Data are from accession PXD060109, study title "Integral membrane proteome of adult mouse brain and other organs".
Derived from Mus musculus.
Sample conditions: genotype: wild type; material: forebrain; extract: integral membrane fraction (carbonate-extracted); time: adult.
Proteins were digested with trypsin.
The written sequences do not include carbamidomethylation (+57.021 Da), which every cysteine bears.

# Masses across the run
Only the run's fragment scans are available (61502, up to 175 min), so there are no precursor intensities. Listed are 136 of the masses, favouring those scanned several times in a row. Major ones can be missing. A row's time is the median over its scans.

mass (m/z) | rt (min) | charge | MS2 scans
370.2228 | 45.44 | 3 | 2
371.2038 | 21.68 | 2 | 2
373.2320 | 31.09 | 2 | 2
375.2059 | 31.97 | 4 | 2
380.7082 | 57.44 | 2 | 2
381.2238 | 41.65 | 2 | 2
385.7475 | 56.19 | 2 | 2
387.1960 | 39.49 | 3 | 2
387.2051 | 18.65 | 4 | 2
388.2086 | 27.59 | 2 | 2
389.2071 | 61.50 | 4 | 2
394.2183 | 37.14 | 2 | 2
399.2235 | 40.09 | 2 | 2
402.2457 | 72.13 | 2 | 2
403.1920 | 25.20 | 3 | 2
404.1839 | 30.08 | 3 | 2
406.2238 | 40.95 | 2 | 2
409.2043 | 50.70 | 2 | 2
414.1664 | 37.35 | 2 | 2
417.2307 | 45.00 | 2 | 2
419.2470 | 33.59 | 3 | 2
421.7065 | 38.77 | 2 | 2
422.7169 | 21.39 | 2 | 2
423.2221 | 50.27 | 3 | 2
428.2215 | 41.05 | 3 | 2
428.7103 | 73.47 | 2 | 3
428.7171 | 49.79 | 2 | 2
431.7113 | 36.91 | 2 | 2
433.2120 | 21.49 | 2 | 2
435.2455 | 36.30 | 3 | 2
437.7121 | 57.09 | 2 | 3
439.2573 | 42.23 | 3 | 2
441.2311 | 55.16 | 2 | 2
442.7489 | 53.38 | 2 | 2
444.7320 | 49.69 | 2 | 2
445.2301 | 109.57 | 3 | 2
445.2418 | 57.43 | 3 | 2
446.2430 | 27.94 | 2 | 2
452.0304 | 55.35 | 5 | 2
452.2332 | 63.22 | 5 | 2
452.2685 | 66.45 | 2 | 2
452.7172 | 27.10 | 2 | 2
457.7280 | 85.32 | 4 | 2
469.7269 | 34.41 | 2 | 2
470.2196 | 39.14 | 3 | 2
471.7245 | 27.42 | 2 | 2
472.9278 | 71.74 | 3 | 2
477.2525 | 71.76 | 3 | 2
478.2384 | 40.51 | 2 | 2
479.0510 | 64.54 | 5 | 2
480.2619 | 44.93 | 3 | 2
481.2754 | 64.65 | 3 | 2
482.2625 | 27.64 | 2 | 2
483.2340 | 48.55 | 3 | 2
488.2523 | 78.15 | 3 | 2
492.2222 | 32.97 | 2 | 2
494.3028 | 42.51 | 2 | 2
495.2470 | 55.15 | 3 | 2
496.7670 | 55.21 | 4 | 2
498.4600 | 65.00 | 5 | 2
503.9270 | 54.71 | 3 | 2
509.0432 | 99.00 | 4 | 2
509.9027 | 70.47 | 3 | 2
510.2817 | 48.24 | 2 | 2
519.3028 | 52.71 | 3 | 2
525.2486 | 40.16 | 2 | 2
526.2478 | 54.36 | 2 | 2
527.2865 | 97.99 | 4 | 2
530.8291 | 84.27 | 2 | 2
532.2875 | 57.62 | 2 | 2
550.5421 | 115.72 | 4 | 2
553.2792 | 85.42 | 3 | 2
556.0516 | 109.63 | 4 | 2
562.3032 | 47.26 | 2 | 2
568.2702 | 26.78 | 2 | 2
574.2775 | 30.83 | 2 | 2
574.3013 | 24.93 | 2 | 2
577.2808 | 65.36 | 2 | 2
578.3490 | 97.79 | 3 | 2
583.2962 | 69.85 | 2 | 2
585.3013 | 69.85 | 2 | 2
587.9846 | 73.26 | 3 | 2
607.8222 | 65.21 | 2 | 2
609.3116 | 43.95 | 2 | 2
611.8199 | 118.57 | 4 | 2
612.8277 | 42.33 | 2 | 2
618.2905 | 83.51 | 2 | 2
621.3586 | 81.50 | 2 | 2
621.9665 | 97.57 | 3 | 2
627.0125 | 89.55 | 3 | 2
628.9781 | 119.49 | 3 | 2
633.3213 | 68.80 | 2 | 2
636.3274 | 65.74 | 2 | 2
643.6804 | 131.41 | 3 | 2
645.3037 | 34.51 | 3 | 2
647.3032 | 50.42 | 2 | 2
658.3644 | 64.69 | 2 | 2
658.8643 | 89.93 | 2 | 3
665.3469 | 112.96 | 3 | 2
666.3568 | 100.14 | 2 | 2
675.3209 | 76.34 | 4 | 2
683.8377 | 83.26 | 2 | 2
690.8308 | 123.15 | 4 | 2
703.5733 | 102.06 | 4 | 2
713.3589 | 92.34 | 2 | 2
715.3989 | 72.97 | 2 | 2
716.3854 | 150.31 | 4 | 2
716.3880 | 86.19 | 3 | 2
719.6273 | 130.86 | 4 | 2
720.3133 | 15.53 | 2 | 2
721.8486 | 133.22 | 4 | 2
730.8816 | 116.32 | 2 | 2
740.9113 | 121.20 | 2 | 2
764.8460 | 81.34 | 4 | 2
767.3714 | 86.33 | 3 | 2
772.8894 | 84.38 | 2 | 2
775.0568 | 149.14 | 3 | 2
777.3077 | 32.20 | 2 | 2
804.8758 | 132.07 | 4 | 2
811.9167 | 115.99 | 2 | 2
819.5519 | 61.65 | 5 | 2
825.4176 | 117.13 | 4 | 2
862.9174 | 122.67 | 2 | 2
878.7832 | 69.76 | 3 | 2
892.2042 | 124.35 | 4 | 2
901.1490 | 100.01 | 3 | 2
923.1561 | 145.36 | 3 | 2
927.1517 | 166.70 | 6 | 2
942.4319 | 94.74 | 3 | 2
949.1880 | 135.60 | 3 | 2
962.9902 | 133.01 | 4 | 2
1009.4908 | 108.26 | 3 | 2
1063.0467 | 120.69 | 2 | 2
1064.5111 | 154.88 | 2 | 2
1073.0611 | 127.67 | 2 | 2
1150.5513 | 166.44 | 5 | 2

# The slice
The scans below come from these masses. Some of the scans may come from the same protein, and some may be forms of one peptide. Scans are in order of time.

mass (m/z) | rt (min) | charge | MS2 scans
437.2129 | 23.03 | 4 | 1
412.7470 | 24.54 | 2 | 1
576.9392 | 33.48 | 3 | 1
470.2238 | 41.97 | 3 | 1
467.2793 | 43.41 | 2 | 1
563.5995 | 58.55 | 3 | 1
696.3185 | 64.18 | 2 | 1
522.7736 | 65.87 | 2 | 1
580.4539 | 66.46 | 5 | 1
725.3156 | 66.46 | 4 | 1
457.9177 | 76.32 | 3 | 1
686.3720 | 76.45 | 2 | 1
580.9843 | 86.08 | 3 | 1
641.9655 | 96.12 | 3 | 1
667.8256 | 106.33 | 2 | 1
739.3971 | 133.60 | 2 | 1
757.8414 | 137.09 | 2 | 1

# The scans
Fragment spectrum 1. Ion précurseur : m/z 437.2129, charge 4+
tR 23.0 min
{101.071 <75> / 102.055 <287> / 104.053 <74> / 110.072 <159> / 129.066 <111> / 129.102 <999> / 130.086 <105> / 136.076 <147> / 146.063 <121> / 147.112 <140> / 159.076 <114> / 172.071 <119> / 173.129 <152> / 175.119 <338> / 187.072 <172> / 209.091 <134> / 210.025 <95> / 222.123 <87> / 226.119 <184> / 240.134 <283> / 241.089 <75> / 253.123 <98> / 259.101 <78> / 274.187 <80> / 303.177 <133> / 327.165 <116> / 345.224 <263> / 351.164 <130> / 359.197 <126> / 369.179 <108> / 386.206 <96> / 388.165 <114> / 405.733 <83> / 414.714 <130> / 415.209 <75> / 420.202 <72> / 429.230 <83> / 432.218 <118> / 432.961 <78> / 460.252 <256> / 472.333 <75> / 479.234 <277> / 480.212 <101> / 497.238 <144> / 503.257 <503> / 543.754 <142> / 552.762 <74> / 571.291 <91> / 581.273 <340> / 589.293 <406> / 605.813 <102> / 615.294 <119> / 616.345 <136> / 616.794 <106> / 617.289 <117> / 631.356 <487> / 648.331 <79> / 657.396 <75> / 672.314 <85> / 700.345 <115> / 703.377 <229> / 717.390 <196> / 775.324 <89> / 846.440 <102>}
Candidates, best first:
- QKEQAGEEEKEDAVR, probability 0.99
From: Sodium channel protein type 2 subunit alpha (Scn2a, B1AWN6)
Ion assignments:
175.119 y1
274.187 y2
345.224 y3
460.252 y4
589.293 y5
717.390 y6
359.197 y6²⁺
846.440 y7
552.762 y9²⁺
581.273 y10²⁺
616.794 y11²⁺
497.238 y13³⁺
386.206 b3
571.291 y5-H2O
414.714 y7-H2O²⁺
415.209 y7-NH3²⁺
479.234 y8-H2O²⁺
543.754 y9-H2O²⁺
672.314 y12-NH3²⁺
240.134 b2-NH3
369.179 b3-NH3
101.071 a1
432.961 precursor-NH3⁴⁺
102.055 imm(E)

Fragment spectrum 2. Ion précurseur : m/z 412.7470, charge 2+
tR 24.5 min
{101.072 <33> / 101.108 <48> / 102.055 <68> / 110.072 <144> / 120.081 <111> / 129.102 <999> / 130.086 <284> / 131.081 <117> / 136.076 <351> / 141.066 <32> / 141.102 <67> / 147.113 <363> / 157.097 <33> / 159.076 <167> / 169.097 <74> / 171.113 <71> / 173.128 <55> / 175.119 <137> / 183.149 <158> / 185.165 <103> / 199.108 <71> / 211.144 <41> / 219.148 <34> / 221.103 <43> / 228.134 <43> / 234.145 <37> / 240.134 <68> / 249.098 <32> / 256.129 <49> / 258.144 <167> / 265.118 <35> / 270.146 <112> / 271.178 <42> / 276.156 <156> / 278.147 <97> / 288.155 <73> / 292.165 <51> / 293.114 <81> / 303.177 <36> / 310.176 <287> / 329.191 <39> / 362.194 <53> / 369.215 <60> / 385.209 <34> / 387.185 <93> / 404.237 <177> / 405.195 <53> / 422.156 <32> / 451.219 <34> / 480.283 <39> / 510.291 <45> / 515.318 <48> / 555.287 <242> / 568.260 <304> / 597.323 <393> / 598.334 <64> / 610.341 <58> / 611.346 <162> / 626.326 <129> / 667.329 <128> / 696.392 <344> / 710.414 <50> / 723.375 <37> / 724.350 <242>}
Candidates, best first:
- KVSSIYK, probability 0.99
From: Sodium channel protein type 2 subunit alpha (Scn2a, B1AWN6)
Ion assignments:
147.113 y1
310.176 y2
510.291 y4
597.323 y5
696.392 y6
515.318 b5
129.102 y1-H2O
130.086 y1-NH3
292.165 y2-H2O
211.144 b2-NH3
385.209 b4-NH3
101.108 a1
404.237 precursor-NH3²⁺
270.146 internal SSI-H2O
288.155 internal SSI
451.219 internal SSIY
136.076 imm(Y)
Likely co-fragmented peptide: TGVYEEK, 2+, precursor 413.20. Ions: b2 159.076, b3 258.144, y2 276.156, y3 405.195, y4 568.260, y5 667.329, y6 724.350

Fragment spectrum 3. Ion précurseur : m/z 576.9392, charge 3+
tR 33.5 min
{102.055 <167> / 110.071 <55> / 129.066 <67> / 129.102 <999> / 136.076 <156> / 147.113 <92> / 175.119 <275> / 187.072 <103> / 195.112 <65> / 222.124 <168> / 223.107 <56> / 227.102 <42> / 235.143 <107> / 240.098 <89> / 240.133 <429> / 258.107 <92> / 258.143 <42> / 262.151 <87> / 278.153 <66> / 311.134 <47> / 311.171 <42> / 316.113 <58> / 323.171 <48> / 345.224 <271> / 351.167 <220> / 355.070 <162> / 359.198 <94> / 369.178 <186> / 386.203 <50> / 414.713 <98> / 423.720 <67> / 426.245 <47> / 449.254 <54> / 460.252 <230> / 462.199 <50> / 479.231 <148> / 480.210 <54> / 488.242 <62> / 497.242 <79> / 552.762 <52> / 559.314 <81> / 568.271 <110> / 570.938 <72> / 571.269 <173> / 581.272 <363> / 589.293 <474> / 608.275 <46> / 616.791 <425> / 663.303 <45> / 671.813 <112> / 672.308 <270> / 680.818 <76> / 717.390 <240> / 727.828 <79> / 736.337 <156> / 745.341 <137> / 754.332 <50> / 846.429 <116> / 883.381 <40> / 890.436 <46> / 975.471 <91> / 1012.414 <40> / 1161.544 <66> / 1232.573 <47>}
Compared with scan 1, the neutral mass is about 17.03 Da lighter. The peaks in common include that scan's y4, y5, y6, y6²⁺, y7, y9²⁺, y10²⁺ and y11²⁺. Shifted by that mass: scan 1's b3 to 369.178.
Candidates, best first:
- [Gln->pyro-Glu]-QKEQAGEEEKEDAVR, probability 0.99
From: Sodium channel protein type 2 subunit alpha (Scn2a, B1AWN6)
Ion assignments:
175.119 y1
345.224 y3
460.252 y4
589.293 y5
717.390 y6
359.198 y6²⁺
846.429 y7
423.720 y7²⁺
975.471 y8
488.242 y8²⁺
552.762 y9²⁺
1161.544 y10
581.272 y10²⁺
1232.573 y11
616.791 y11²⁺
680.818 y12²⁺
745.341 y13²⁺
240.133 b2
369.178 b3
497.242 b4
568.271 b5
754.332 b7
883.381 b8
1012.414 b9
414.713 y7-H2O²⁺
671.813 y12-H2O²⁺
672.308 y12-NH3²⁺
222.124 b2-H2O
223.107 b2-NH3
351.167 b3-H2O
479.231 b4-H2O
480.210 b4-NH3
608.275 b6-NH3
570.938 precursor-H2O³⁺
571.269 precursor-NH3³⁺
129.066 internal AG
187.072 internal GE
240.098 internal EQ-H2O
258.107 internal EQ
258.143 internal KE
316.113 internal GEE
386.203 internal KEQ
102.055 imm(E)

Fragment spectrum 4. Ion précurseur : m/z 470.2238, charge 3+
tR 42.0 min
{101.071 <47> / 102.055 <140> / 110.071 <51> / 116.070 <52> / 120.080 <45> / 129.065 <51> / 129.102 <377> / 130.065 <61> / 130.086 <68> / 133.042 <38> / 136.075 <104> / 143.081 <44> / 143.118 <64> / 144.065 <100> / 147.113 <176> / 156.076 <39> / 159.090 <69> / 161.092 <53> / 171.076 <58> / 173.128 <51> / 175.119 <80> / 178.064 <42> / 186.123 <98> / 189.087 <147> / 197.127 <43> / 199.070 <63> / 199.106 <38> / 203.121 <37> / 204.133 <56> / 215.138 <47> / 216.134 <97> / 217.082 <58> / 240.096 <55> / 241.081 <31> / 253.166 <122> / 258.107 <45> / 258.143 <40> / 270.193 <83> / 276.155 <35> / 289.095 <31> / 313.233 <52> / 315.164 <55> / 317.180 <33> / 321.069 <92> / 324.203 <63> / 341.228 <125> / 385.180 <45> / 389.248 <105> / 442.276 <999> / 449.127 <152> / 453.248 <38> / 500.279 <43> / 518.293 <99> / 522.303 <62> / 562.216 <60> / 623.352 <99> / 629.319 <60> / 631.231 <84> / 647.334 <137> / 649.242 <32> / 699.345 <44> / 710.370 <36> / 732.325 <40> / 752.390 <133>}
Candidates, best first:
- CCQISIEEGKGK, probability 0.99
From: Sodium channel protein type 2 subunit alpha (Scn2a, B1AWN6)
Ion assignments:
147.113 y1
204.133 y2
389.248 y4
518.293 y5
647.334 y6
321.069 b2
449.127 b3
562.216 b4
649.242 b5
129.102 y1-H2O
130.086 y1-NH3
186.123 y2-H2O
500.279 y5-H2O
629.319 y6-H2O
315.164 y6-H2O²⁺
631.231 b5-H2O
133.042 a1
101.071 imm(Q)
102.055 imm(E)

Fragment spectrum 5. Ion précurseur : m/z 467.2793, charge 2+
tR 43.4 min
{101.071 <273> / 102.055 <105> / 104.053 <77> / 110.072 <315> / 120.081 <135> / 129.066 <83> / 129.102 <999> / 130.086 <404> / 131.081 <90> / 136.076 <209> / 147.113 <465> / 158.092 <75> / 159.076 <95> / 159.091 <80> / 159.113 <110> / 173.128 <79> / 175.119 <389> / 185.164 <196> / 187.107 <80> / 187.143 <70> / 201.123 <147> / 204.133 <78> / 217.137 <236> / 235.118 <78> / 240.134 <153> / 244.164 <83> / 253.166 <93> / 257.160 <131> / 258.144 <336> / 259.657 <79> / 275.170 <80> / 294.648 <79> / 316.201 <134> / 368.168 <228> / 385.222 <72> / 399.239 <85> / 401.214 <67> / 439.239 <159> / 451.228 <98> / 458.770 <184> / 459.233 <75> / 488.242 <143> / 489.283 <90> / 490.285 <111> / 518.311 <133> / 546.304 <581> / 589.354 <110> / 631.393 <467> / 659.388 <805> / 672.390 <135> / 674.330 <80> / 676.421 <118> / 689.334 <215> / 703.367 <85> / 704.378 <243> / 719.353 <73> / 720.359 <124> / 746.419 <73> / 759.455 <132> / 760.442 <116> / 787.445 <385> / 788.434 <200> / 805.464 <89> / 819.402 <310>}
Candidates, best first:
- IREFIQK, probability 0.90
From: Sodium channel protein type 2 subunit alpha (Scn2a, B1AWN6) (or a close relative)
Ion assignments:
147.113 y1
275.170 y2
399.239 b3
546.304 b4
659.388 b5
787.445 b6
129.102 y1-H2O
130.086 y1-NH3
257.160 y2-H2O
258.144 y2-NH3
253.166 b2-NH3
385.222 b6-H2O²⁺
518.311 a4
631.393 a5
759.455 a6
458.770 precursor-NH3²⁺
101.071 imm(Q)
102.055 imm(E)
120.081 imm(F)

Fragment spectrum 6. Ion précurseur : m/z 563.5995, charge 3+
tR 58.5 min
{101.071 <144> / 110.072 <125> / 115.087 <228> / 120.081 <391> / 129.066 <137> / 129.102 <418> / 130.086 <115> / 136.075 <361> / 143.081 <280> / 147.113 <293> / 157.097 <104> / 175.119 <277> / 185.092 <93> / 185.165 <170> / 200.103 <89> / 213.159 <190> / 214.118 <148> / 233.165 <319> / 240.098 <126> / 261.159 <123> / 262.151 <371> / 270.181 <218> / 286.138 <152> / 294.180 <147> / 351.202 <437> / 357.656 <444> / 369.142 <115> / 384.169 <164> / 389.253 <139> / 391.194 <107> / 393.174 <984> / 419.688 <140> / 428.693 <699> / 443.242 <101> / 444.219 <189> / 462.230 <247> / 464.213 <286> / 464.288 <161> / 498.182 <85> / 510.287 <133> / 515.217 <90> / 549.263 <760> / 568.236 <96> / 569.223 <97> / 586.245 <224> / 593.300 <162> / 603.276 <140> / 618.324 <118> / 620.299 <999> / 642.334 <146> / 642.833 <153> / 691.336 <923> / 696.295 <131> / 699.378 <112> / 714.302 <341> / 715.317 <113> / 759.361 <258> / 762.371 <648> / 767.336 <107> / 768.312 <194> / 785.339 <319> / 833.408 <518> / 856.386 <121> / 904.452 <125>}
Candidates, best first:
- QQEEAQAAAAAASAESR, probability 0.99
From: Sodium channel protein type 2 subunit alpha (Scn2a, B1AWN6)
Ion assignments:
175.119 y1
262.151 y2
391.194 y3
462.230 y4
549.263 y5
620.299 y6
691.336 y7
762.371 y8
833.408 y9
904.452 y10
515.217 b4
586.245 b5
714.302 b6
785.339 b7
856.386 b8
444.219 y4-H2O
603.276 y6-NH3
240.098 b2-NH3
369.142 b3-NH3
498.182 b4-NH3
568.236 b5-H2O
569.223 b5-NH3
696.295 b6-H2O
767.336 b7-H2O
768.312 b7-NH3
101.071 a1
115.087 internal AA-CO
143.081 internal AA
200.103 internal AQ
214.118 internal AAA

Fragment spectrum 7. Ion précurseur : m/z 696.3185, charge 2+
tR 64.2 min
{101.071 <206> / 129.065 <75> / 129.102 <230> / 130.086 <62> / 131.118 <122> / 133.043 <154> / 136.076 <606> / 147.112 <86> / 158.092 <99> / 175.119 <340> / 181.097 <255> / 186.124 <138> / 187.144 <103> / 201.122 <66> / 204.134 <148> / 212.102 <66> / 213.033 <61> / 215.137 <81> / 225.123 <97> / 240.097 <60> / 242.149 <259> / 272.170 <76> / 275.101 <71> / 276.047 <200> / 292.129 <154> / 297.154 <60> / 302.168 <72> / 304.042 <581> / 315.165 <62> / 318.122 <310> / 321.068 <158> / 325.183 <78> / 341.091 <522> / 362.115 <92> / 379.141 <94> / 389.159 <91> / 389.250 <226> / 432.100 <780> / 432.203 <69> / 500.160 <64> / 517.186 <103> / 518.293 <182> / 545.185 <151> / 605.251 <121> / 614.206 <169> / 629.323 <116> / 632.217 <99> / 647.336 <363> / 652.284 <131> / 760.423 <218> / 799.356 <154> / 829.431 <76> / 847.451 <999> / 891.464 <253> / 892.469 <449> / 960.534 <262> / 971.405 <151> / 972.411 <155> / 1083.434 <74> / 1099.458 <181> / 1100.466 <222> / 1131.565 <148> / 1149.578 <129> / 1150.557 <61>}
Relative to scan 4, the neutral mass is about 17.03 Da lighter. The peaks in common include that scan's b2, y1, y2, y4, y5 and y6. Shifted by that mass: scan 4's b3 to 432.100, b4 to 545.185, b5 to 632.217.
Candidates, best first:
- CCQ[Ammonia-loss]ISIEEGKGK, probability 0.90
From: Sodium channel protein type 2 subunit alpha (Scn2a, B1AWN6)
Ion assignments:
147.112 y1
204.134 y2
389.250 y4
518.293 y5
647.336 y6
760.423 y7
847.451 y8
960.534 y9
321.068 b2
432.100 b3
545.185 b4
632.217 b5
129.102 y1-H2O
130.086 y1-NH3
186.124 y2-H2O
629.323 y6-H2O
315.165 y6-H2O²⁺
614.206 b5-H2O
133.043 a1
517.186 a4

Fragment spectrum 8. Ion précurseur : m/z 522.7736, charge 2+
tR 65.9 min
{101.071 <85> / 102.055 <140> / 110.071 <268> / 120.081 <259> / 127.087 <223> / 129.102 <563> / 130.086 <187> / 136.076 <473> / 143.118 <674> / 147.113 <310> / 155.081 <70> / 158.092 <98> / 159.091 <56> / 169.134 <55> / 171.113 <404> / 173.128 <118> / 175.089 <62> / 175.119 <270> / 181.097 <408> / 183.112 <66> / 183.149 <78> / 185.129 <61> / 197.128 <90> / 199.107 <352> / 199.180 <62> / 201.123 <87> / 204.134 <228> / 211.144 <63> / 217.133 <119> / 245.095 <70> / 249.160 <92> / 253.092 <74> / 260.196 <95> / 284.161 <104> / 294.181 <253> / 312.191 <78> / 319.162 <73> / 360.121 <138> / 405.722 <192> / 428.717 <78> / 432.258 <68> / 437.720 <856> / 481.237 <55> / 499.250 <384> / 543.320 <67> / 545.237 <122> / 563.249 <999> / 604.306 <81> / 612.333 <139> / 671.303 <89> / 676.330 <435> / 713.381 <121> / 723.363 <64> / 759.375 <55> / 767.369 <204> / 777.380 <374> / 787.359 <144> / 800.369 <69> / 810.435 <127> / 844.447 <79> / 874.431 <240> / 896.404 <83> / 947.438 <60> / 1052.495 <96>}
Candidates, best first:
- GIPTLPM[Oxidation]N[Deamidated]GK, probability 0.75
- GIPTLP[Oxidation]MN[Deamidated]GK, probability 0.20
From: Sodium channel protein type 2 subunit alpha (Scn2a, B1AWN6)
Ion assignments, assuming the first:
147.113 y1
204.134 y2
319.162 y3
563.249 y5
676.330 y6
777.380 y7
874.431 y8
437.720 y8²⁺
171.113 b2
129.102 y1-H2O
130.086 y1-NH3
499.250 y5-CH4SO
612.333 y6-CH4SO
713.381 y7-CH4SO
759.375 y7-H2O
810.435 y8-CH4SO
405.722 y8-CH4SO²⁺
428.717 y8-H2O²⁺
143.118 a2
181.097 internal PT-H2O
183.149 internal IP-CO
199.107 internal PT
211.144 internal IP
245.095 internal PM[Oxidation]
294.181 internal IPT-H2O
312.191 internal IPT
360.121 internal PM[Oxidation]N[Deamidated]
671.303 internal PTLPM[Oxidation]N[Deamidated]

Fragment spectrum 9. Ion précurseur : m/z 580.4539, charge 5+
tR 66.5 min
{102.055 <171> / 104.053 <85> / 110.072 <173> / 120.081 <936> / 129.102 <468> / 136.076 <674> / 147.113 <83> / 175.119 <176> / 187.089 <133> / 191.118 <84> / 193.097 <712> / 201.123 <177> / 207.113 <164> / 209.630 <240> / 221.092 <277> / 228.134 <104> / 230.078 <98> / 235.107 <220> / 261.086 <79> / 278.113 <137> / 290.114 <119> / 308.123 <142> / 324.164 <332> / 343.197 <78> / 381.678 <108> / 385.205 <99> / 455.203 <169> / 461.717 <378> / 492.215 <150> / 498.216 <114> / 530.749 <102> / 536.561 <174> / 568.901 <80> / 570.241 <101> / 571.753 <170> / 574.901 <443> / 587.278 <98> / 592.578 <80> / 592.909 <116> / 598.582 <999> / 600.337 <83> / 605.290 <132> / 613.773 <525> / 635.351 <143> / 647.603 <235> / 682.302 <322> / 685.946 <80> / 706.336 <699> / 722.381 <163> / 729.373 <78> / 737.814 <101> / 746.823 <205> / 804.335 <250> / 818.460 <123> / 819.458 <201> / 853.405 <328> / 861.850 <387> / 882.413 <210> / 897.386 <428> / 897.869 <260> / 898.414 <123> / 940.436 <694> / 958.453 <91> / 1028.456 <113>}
Candidates, best first:
- VKDIGSENDFADDEHSTFEDNDSRR, probability 0.98
From: Sodium channel protein type 2 subunit alpha (Scn2a, B1AWN6)
Ion assignments:
175.119 y1
209.630 y3²⁺
324.164 y5²⁺
381.678 y6²⁺
613.773 y10²⁺
682.302 y11²⁺
455.203 y11³⁺
746.823 y12²⁺
498.216 y12³⁺
804.335 y13²⁺
536.561 y13³⁺
861.850 y14²⁺
574.901 y14³⁺
598.582 y15³⁺
647.603 y16³⁺
685.946 y17³⁺
343.197 b3
600.337 b6
729.373 b7
958.453 b9
737.814 y12-H2O²⁺
940.436 b9-H2O
230.078 internal ND
102.055 imm(E)
110.072 imm(H)
120.081 imm(F)

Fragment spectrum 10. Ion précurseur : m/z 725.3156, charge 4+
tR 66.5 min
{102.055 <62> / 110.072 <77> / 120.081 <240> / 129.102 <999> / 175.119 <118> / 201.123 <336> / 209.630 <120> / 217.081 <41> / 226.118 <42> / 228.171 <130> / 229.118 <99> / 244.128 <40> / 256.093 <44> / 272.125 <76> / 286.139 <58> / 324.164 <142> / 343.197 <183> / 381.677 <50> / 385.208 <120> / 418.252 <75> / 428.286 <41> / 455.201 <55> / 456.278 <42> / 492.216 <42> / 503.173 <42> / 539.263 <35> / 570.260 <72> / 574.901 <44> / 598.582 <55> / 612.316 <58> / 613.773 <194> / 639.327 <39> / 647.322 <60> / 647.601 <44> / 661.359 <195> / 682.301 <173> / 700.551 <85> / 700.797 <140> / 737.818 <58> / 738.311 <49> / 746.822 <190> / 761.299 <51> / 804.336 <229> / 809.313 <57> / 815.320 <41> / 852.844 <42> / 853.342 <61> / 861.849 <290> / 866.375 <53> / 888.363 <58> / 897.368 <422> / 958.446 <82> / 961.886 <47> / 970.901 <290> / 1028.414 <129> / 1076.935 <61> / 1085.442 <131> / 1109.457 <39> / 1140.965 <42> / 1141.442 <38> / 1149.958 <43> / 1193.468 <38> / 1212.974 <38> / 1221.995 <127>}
Same neutral mass as scan 9, at another charge and at about the same time. The peaks in common include that scan's y11²⁺, y11³⁺, y12²⁺, y13²⁺, y14²⁺, y14³⁺, y15³⁺ and y16³⁺.
Candidates, best first:
- VKDIGSENDFADDEHSTFEDNDSRR, probability 0.99
From: Sodium channel protein type 2 subunit alpha (Scn2a, B1AWN6)
Ion assignments:
175.119 y1
418.252 y3
209.630 y3²⁺
647.322 y5
324.164 y5²⁺
381.677 y6²⁺
570.260 y9²⁺
613.773 y10²⁺
682.301 y11²⁺
455.201 y11³⁺
746.822 y12²⁺
804.336 y13²⁺
861.849 y14²⁺
574.901 y14³⁺
897.368 y15²⁺
598.582 y15³⁺
970.901 y16²⁺
647.601 y16³⁺
1028.414 y17²⁺
1085.442 y18²⁺
1149.958 y19²⁺
1193.468 y20²⁺
1221.995 y21²⁺
700.551 y24⁴⁺
228.171 b2
343.197 b3
456.278 b4
958.446 b9
737.818 y12-H2O²⁺
738.311 y12-NH3²⁺
852.844 y14-H2O²⁺
853.342 y14-NH3²⁺
888.363 y15-H2O²⁺
961.886 y16-H2O²⁺
1076.935 y18-NH3²⁺
1140.965 y19-H2O²⁺
1141.442 y19-NH3²⁺
1212.974 y21-H2O²⁺
428.286 a4
201.123 internal DI-CO
217.081 internal SE
229.118 internal DI
244.128 internal KD
286.139 internal DIG
102.055 imm(E)
110.072 imm(H)
120.081 imm(F)
700.797 y24⁴⁺ isotope

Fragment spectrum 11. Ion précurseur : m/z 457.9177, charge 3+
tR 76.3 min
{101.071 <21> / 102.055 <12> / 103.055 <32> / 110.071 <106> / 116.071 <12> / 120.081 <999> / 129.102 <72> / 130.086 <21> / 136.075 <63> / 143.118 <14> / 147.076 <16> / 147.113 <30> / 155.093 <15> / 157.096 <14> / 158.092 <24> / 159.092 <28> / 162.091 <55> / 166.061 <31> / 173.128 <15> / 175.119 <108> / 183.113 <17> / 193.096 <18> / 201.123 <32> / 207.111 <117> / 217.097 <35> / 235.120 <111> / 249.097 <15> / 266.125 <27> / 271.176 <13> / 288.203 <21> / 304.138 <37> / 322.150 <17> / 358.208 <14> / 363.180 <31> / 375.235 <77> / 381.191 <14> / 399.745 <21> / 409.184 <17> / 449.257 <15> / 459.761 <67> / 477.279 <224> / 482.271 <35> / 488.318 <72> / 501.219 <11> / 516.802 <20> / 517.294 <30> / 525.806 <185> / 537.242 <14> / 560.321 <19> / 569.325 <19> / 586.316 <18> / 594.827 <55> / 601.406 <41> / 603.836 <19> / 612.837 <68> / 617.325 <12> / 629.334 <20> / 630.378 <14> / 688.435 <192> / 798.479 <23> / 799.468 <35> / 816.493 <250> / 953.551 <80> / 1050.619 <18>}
Candidates, best first:
- FSSPHQSLLSIR, probability 0.99
From: Sodium channel protein type 2 subunit alpha (Scn2a, B1AWN6)
Ion assignments:
175.119 y1
288.203 y2
375.235 y3
488.318 y4
601.406 y5
688.435 y6
816.493 y7
953.551 y8
477.279 y8²⁺
525.806 y9²⁺
569.325 y10²⁺
612.837 y11²⁺
158.092 y1-NH3
271.176 y2-NH3
358.208 y3-NH3
798.479 y7-H2O
799.468 y7-NH3
399.745 y7-H2O²⁺
516.802 y9-H2O²⁺
517.294 y9-NH3²⁺
560.321 y10-H2O²⁺
603.836 y11-H2O²⁺
217.097 b2-H2O
207.111 a2
173.128 internal SL-CO
183.113 internal SL-H2O
201.123 internal SL
235.120 internal PH
266.125 internal HQ
304.138 internal SPH-H2O
322.150 internal SPH
363.180 internal PHQ
409.184 internal SSPH
101.071 imm(Q)
110.071 imm(H)
120.081 imm(F)

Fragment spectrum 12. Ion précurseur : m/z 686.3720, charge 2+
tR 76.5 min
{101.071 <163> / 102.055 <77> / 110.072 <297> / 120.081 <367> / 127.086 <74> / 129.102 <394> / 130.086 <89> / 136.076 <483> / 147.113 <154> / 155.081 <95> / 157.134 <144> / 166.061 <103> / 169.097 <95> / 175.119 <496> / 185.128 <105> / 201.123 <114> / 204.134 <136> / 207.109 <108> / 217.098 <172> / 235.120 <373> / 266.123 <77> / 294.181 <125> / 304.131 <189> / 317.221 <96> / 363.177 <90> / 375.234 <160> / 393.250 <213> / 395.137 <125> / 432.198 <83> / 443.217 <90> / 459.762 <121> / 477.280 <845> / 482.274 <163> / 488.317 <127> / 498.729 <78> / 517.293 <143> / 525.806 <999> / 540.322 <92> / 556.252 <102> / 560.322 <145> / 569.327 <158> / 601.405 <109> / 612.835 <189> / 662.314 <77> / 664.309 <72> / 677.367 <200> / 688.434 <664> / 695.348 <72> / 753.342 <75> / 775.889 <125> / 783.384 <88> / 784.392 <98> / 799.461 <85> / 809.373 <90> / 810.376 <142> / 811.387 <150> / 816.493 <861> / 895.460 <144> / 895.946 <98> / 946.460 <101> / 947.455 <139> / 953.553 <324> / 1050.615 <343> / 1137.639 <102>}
The same neutral mass as scan 11, in a different charge state and at about the same time. The peaks in common include scan 11's y5, y6, y7, y8, y8²⁺, y9²⁺, y10²⁺ and y11²⁺.
Candidates, best first:
- FSSPHQSLLSIR, probability 0.99
From: Sodium channel protein type 2 subunit alpha (Scn2a, B1AWN6)
Ion assignments:
175.119 y1
375.234 y3
488.317 y4
601.405 y5
688.434 y6
816.493 y7
953.553 y8
477.280 y8²⁺
1050.615 y9
525.806 y9²⁺
1137.639 y10
569.327 y10²⁺
612.835 y11²⁺
556.252 b5
799.461 y7-NH3
517.293 y9-NH3²⁺
560.322 y10-H2O²⁺
217.098 b2-H2O
304.131 b3-H2O
677.367 precursor-H2O²⁺
201.123 internal SL
235.120 internal PH
266.123 internal HQ
363.177 internal PHQ
101.071 imm(Q)
110.072 imm(H)
120.081 imm(F)

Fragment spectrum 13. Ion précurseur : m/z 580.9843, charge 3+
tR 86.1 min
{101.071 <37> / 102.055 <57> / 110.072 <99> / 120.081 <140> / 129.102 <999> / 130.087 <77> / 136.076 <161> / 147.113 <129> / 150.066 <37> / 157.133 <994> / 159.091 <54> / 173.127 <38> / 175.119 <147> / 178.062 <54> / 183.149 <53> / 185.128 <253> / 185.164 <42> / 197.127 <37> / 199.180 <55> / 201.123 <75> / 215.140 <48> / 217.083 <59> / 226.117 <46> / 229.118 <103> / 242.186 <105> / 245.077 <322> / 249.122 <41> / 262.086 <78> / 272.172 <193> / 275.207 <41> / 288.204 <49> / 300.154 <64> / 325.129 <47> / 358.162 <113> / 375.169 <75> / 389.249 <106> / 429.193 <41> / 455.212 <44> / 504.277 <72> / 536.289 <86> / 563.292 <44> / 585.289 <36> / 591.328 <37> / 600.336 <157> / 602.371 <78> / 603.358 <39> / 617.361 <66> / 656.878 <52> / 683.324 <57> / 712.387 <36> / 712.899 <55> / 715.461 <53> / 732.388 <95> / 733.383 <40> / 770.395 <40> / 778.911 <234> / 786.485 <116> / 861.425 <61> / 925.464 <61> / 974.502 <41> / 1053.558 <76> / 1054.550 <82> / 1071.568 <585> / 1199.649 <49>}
Candidates, best first:
- ALDEIKPLEDLDNKK, probability 0.99
From: Sodium channel protein type 2 subunit alpha (Scn2a, B1AWN6) (or a close relative)
Ion assignments:
147.113 y1
275.207 y2
389.249 y3
504.277 y4
617.361 y5
732.388 y6
861.425 y7
974.502 y8
1071.568 y9
536.289 y9²⁺
1199.649 y10
600.336 y10²⁺
656.878 y11²⁺
778.911 y13²⁺
185.128 b2
300.154 b3
429.193 b4
129.102 y1-H2O
130.087 y1-NH3
1053.558 y9-H2O
1054.550 y9-NH3
591.328 y10-H2O²⁺
712.387 y12-H2O²⁺
770.395 y13-NH3²⁺
157.133 a2
201.123 internal LD-CO
217.083 internal DE-CO
229.118 internal LD
242.186 internal IK
245.077 internal DE
358.162 internal LDE
455.212 internal PLED
683.324 internal PLEDLD
102.055 imm(E)

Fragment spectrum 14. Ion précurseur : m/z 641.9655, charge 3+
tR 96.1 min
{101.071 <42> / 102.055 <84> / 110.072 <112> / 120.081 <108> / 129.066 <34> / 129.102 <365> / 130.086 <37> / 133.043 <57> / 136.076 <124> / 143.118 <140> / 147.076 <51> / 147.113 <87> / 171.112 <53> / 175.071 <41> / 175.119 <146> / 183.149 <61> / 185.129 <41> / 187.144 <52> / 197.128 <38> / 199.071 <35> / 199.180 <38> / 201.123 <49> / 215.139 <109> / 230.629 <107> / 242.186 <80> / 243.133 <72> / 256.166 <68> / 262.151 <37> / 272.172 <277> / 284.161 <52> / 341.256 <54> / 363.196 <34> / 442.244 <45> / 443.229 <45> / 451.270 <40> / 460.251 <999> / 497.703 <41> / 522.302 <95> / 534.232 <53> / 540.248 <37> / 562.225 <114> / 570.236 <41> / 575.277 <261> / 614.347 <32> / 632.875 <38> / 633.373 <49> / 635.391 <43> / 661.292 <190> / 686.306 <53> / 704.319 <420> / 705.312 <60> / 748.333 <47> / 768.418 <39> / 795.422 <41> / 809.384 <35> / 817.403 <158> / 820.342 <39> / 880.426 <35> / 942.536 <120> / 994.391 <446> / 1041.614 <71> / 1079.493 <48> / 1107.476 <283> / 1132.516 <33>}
Candidates, best first:
- SSSYHVSMDLLEDPTSR, probability 0.99
From: Sodium channel protein type 2 subunit alpha (Scn2a, B1AWN6)
Ion assignments:
175.119 y1
262.151 y2
363.196 y3
460.251 y4
230.629 y4²⁺
575.277 y5
704.319 y6
817.403 y7
175.071 b2
562.225 b5
661.292 b6
994.391 b9
497.703 b9²⁺
1107.476 b10
442.244 y4-H2O
443.229 y4-NH3
686.306 y6-H2O
147.076 a2
534.232 a5
215.139 internal LE-CO
243.133 internal LE
102.055 imm(E)
110.072 imm(H)
136.076 imm(Y)

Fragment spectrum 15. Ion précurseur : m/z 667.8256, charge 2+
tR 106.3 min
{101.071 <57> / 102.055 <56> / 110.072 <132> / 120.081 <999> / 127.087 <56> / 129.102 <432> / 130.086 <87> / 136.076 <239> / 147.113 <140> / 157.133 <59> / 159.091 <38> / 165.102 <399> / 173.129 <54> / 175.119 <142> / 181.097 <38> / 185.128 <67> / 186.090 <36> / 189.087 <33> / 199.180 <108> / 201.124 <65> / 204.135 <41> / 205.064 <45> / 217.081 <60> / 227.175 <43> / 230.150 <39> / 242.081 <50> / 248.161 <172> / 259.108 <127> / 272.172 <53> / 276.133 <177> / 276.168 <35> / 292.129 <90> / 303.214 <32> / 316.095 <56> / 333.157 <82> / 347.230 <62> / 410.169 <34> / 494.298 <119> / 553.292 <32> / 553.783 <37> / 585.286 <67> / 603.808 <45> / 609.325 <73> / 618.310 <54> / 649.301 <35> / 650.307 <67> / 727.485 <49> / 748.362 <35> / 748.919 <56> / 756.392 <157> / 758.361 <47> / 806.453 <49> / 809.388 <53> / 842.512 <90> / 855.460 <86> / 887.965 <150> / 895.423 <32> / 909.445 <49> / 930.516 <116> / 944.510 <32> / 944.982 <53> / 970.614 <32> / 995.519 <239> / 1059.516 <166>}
Candidates, best first:
- FQGM[Oxidation]VFDFVTK, probability 0.99
From: Sodium channel protein type 2 subunit alpha (Scn2a, B1AWN6)
Ion assignments:
147.113 y1
248.161 y2
347.230 y3
494.298 y4
609.325 y5
756.392 y6
855.460 y7
1059.516 y9
276.133 b2
333.157 b3
129.102 y1-H2O
130.086 y1-NH3
230.150 y2-H2O
995.519 y9-CH4SO
585.286 y10-H2O²⁺
259.108 b2-NH3
410.169 internal FDF
101.071 imm(Q)
120.081 imm(F)

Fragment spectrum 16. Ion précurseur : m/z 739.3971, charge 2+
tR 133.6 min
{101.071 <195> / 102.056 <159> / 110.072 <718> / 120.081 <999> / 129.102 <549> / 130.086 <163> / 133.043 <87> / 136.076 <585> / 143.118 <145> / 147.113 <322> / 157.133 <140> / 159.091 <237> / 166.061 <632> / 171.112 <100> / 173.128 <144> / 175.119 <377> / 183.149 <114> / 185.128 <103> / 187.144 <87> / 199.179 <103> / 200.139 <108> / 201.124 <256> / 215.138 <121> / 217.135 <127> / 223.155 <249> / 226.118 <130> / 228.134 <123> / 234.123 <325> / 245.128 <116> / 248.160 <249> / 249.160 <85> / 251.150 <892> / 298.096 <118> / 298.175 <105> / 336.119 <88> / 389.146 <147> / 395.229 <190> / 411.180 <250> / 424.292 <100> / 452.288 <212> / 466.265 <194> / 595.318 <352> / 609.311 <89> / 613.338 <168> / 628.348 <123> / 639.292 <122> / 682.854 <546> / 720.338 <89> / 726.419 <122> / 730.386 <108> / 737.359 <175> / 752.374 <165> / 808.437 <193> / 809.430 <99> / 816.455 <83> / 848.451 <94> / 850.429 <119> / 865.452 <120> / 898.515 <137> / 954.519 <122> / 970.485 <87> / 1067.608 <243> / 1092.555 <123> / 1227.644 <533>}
Candidates, best first:
- IHCLDILFAFTK, probability 0.99
From: Sodium channel protein type 2 subunit alpha (Scn2a, B1AWN6) (or a close relative)
Ion assignments:
147.113 y1
248.160 y2
395.229 y3
466.265 y4
613.338 y5
726.419 y6
1067.608 y9
1227.644 y10
682.854 y11²⁺
251.150 b2
411.180 b3
639.292 b5
752.374 b6
865.452 b7
129.102 y1-H2O
130.086 y1-NH3
595.318 y5-H2O
223.155 a2
730.386 precursor-H2O²⁺
298.096 internal HC
389.146 internal CLD
110.072 imm(H)
120.081 imm(F)
133.043 imm(C(cam))

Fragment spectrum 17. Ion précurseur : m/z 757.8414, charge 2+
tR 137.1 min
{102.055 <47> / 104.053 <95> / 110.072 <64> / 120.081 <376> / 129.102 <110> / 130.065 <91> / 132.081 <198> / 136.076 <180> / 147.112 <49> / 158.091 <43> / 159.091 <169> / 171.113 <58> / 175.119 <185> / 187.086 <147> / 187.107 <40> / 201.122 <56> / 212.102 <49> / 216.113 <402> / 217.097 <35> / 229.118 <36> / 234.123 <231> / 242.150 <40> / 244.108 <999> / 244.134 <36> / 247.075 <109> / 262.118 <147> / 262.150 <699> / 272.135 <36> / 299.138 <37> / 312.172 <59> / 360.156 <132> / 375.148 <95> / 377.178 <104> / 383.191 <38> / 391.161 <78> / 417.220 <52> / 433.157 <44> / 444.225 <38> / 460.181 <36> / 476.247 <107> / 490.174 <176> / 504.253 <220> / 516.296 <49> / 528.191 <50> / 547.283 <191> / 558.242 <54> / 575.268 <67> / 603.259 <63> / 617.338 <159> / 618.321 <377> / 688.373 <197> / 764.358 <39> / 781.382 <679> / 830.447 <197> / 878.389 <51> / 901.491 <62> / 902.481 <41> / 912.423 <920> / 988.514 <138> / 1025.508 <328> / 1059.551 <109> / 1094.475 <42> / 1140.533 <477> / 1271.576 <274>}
Candidates, best first:
- GWMDIMYAAVDSR, probability 0.99
From: Sodium channel protein type 2 subunit alpha (Scn2a, B1AWN6) (or a close relative)
Ion assignments:
175.119 y1
262.150 y2
377.178 y3
476.247 y4
547.283 y5
618.321 y6
781.382 y7
912.423 y8
1025.508 y9
1140.533 y10
1271.576 y11
244.108 b2
375.148 b3
490.174 b4
603.259 b5
158.091 y1-NH3
764.358 y7-NH3
504.253 y9-H2O²⁺
216.113 a2
575.268 a5
171.113 internal AV
201.122 internal DI-CO
229.118 internal DI
242.150 internal AAV
247.075 internal MD
360.156 internal MDI
433.157 internal WMD
104.053 imm(M)
136.076 imm(Y)
159.091 imm(W)
Likely co-fragmented peptide: NFESLSEAFSVASAAAALSQNR, 3+, precursor 757.37. Ions: b2 262.118, b3 391.161, y3 417.220, y5 617.338, y6 688.373, y8 830.447, b8 878.389, y10 988.514, y11 1059.551

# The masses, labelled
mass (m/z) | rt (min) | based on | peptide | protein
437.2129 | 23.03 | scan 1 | QKEQAGEEEKEDAVR | Scn2a
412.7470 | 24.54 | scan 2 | KVSSIYK | Scn2a
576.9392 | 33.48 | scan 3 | [Gln->pyro-Glu]-QKEQAGEEEKEDAVR | Scn2a
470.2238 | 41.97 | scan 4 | CCQISIEEGKGK | Scn2a
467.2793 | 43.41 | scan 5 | IREFIQK | Scn2a (or a close relative)
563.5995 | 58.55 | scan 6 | QQEEAQAAAAAASAESR | Scn2a
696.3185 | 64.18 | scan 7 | CCQ[Ammonia-loss]ISIEEGKGK | Scn2a
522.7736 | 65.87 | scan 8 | GIPTLPM[Oxidation]N[Deamidated]GK (site uncertain) | Scn2a
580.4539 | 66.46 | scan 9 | VKDIGSENDFADDEHSTFEDNDSRR | Scn2a
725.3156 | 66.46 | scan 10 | VKDIGSENDFADDEHSTFEDNDSRR | Scn2a
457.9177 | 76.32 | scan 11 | FSSPHQSLLSIR | Scn2a
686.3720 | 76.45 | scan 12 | FSSPHQSLLSIR | Scn2a
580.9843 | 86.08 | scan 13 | ALDEIKPLEDLDNKK | Scn2a (or a close relative)
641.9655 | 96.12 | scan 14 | SSSYHVSMDLLEDPTSR | Scn2a
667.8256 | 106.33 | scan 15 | FQGM[Oxidation]VFDFVTK | Scn2a
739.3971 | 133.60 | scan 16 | IHCLDILFAFTK | Scn2a (or a close relative)
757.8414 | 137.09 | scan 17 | GWMDIMYAAVDSR | Scn2a (or a close relative)

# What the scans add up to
- Scans 1, 2, 3, 4, 5, 6, 7, 8, 9, 10, 11, 12, 13, 14, 15, 16 and 17: 13 peptides of Sodium channel protein type 2 subunit alpha (Scn2a, B1AWN6). These scans cover residues 456-472, 510-524, 552-563, 584-608, 634-643, 686-702, 1022-1028, 1036-1050, 1182-1193, 1424-1436, 1521-1531, 1853-1864 and 1928-1934 of its 2006 residues. 4 of the peptides could also come from a close relative.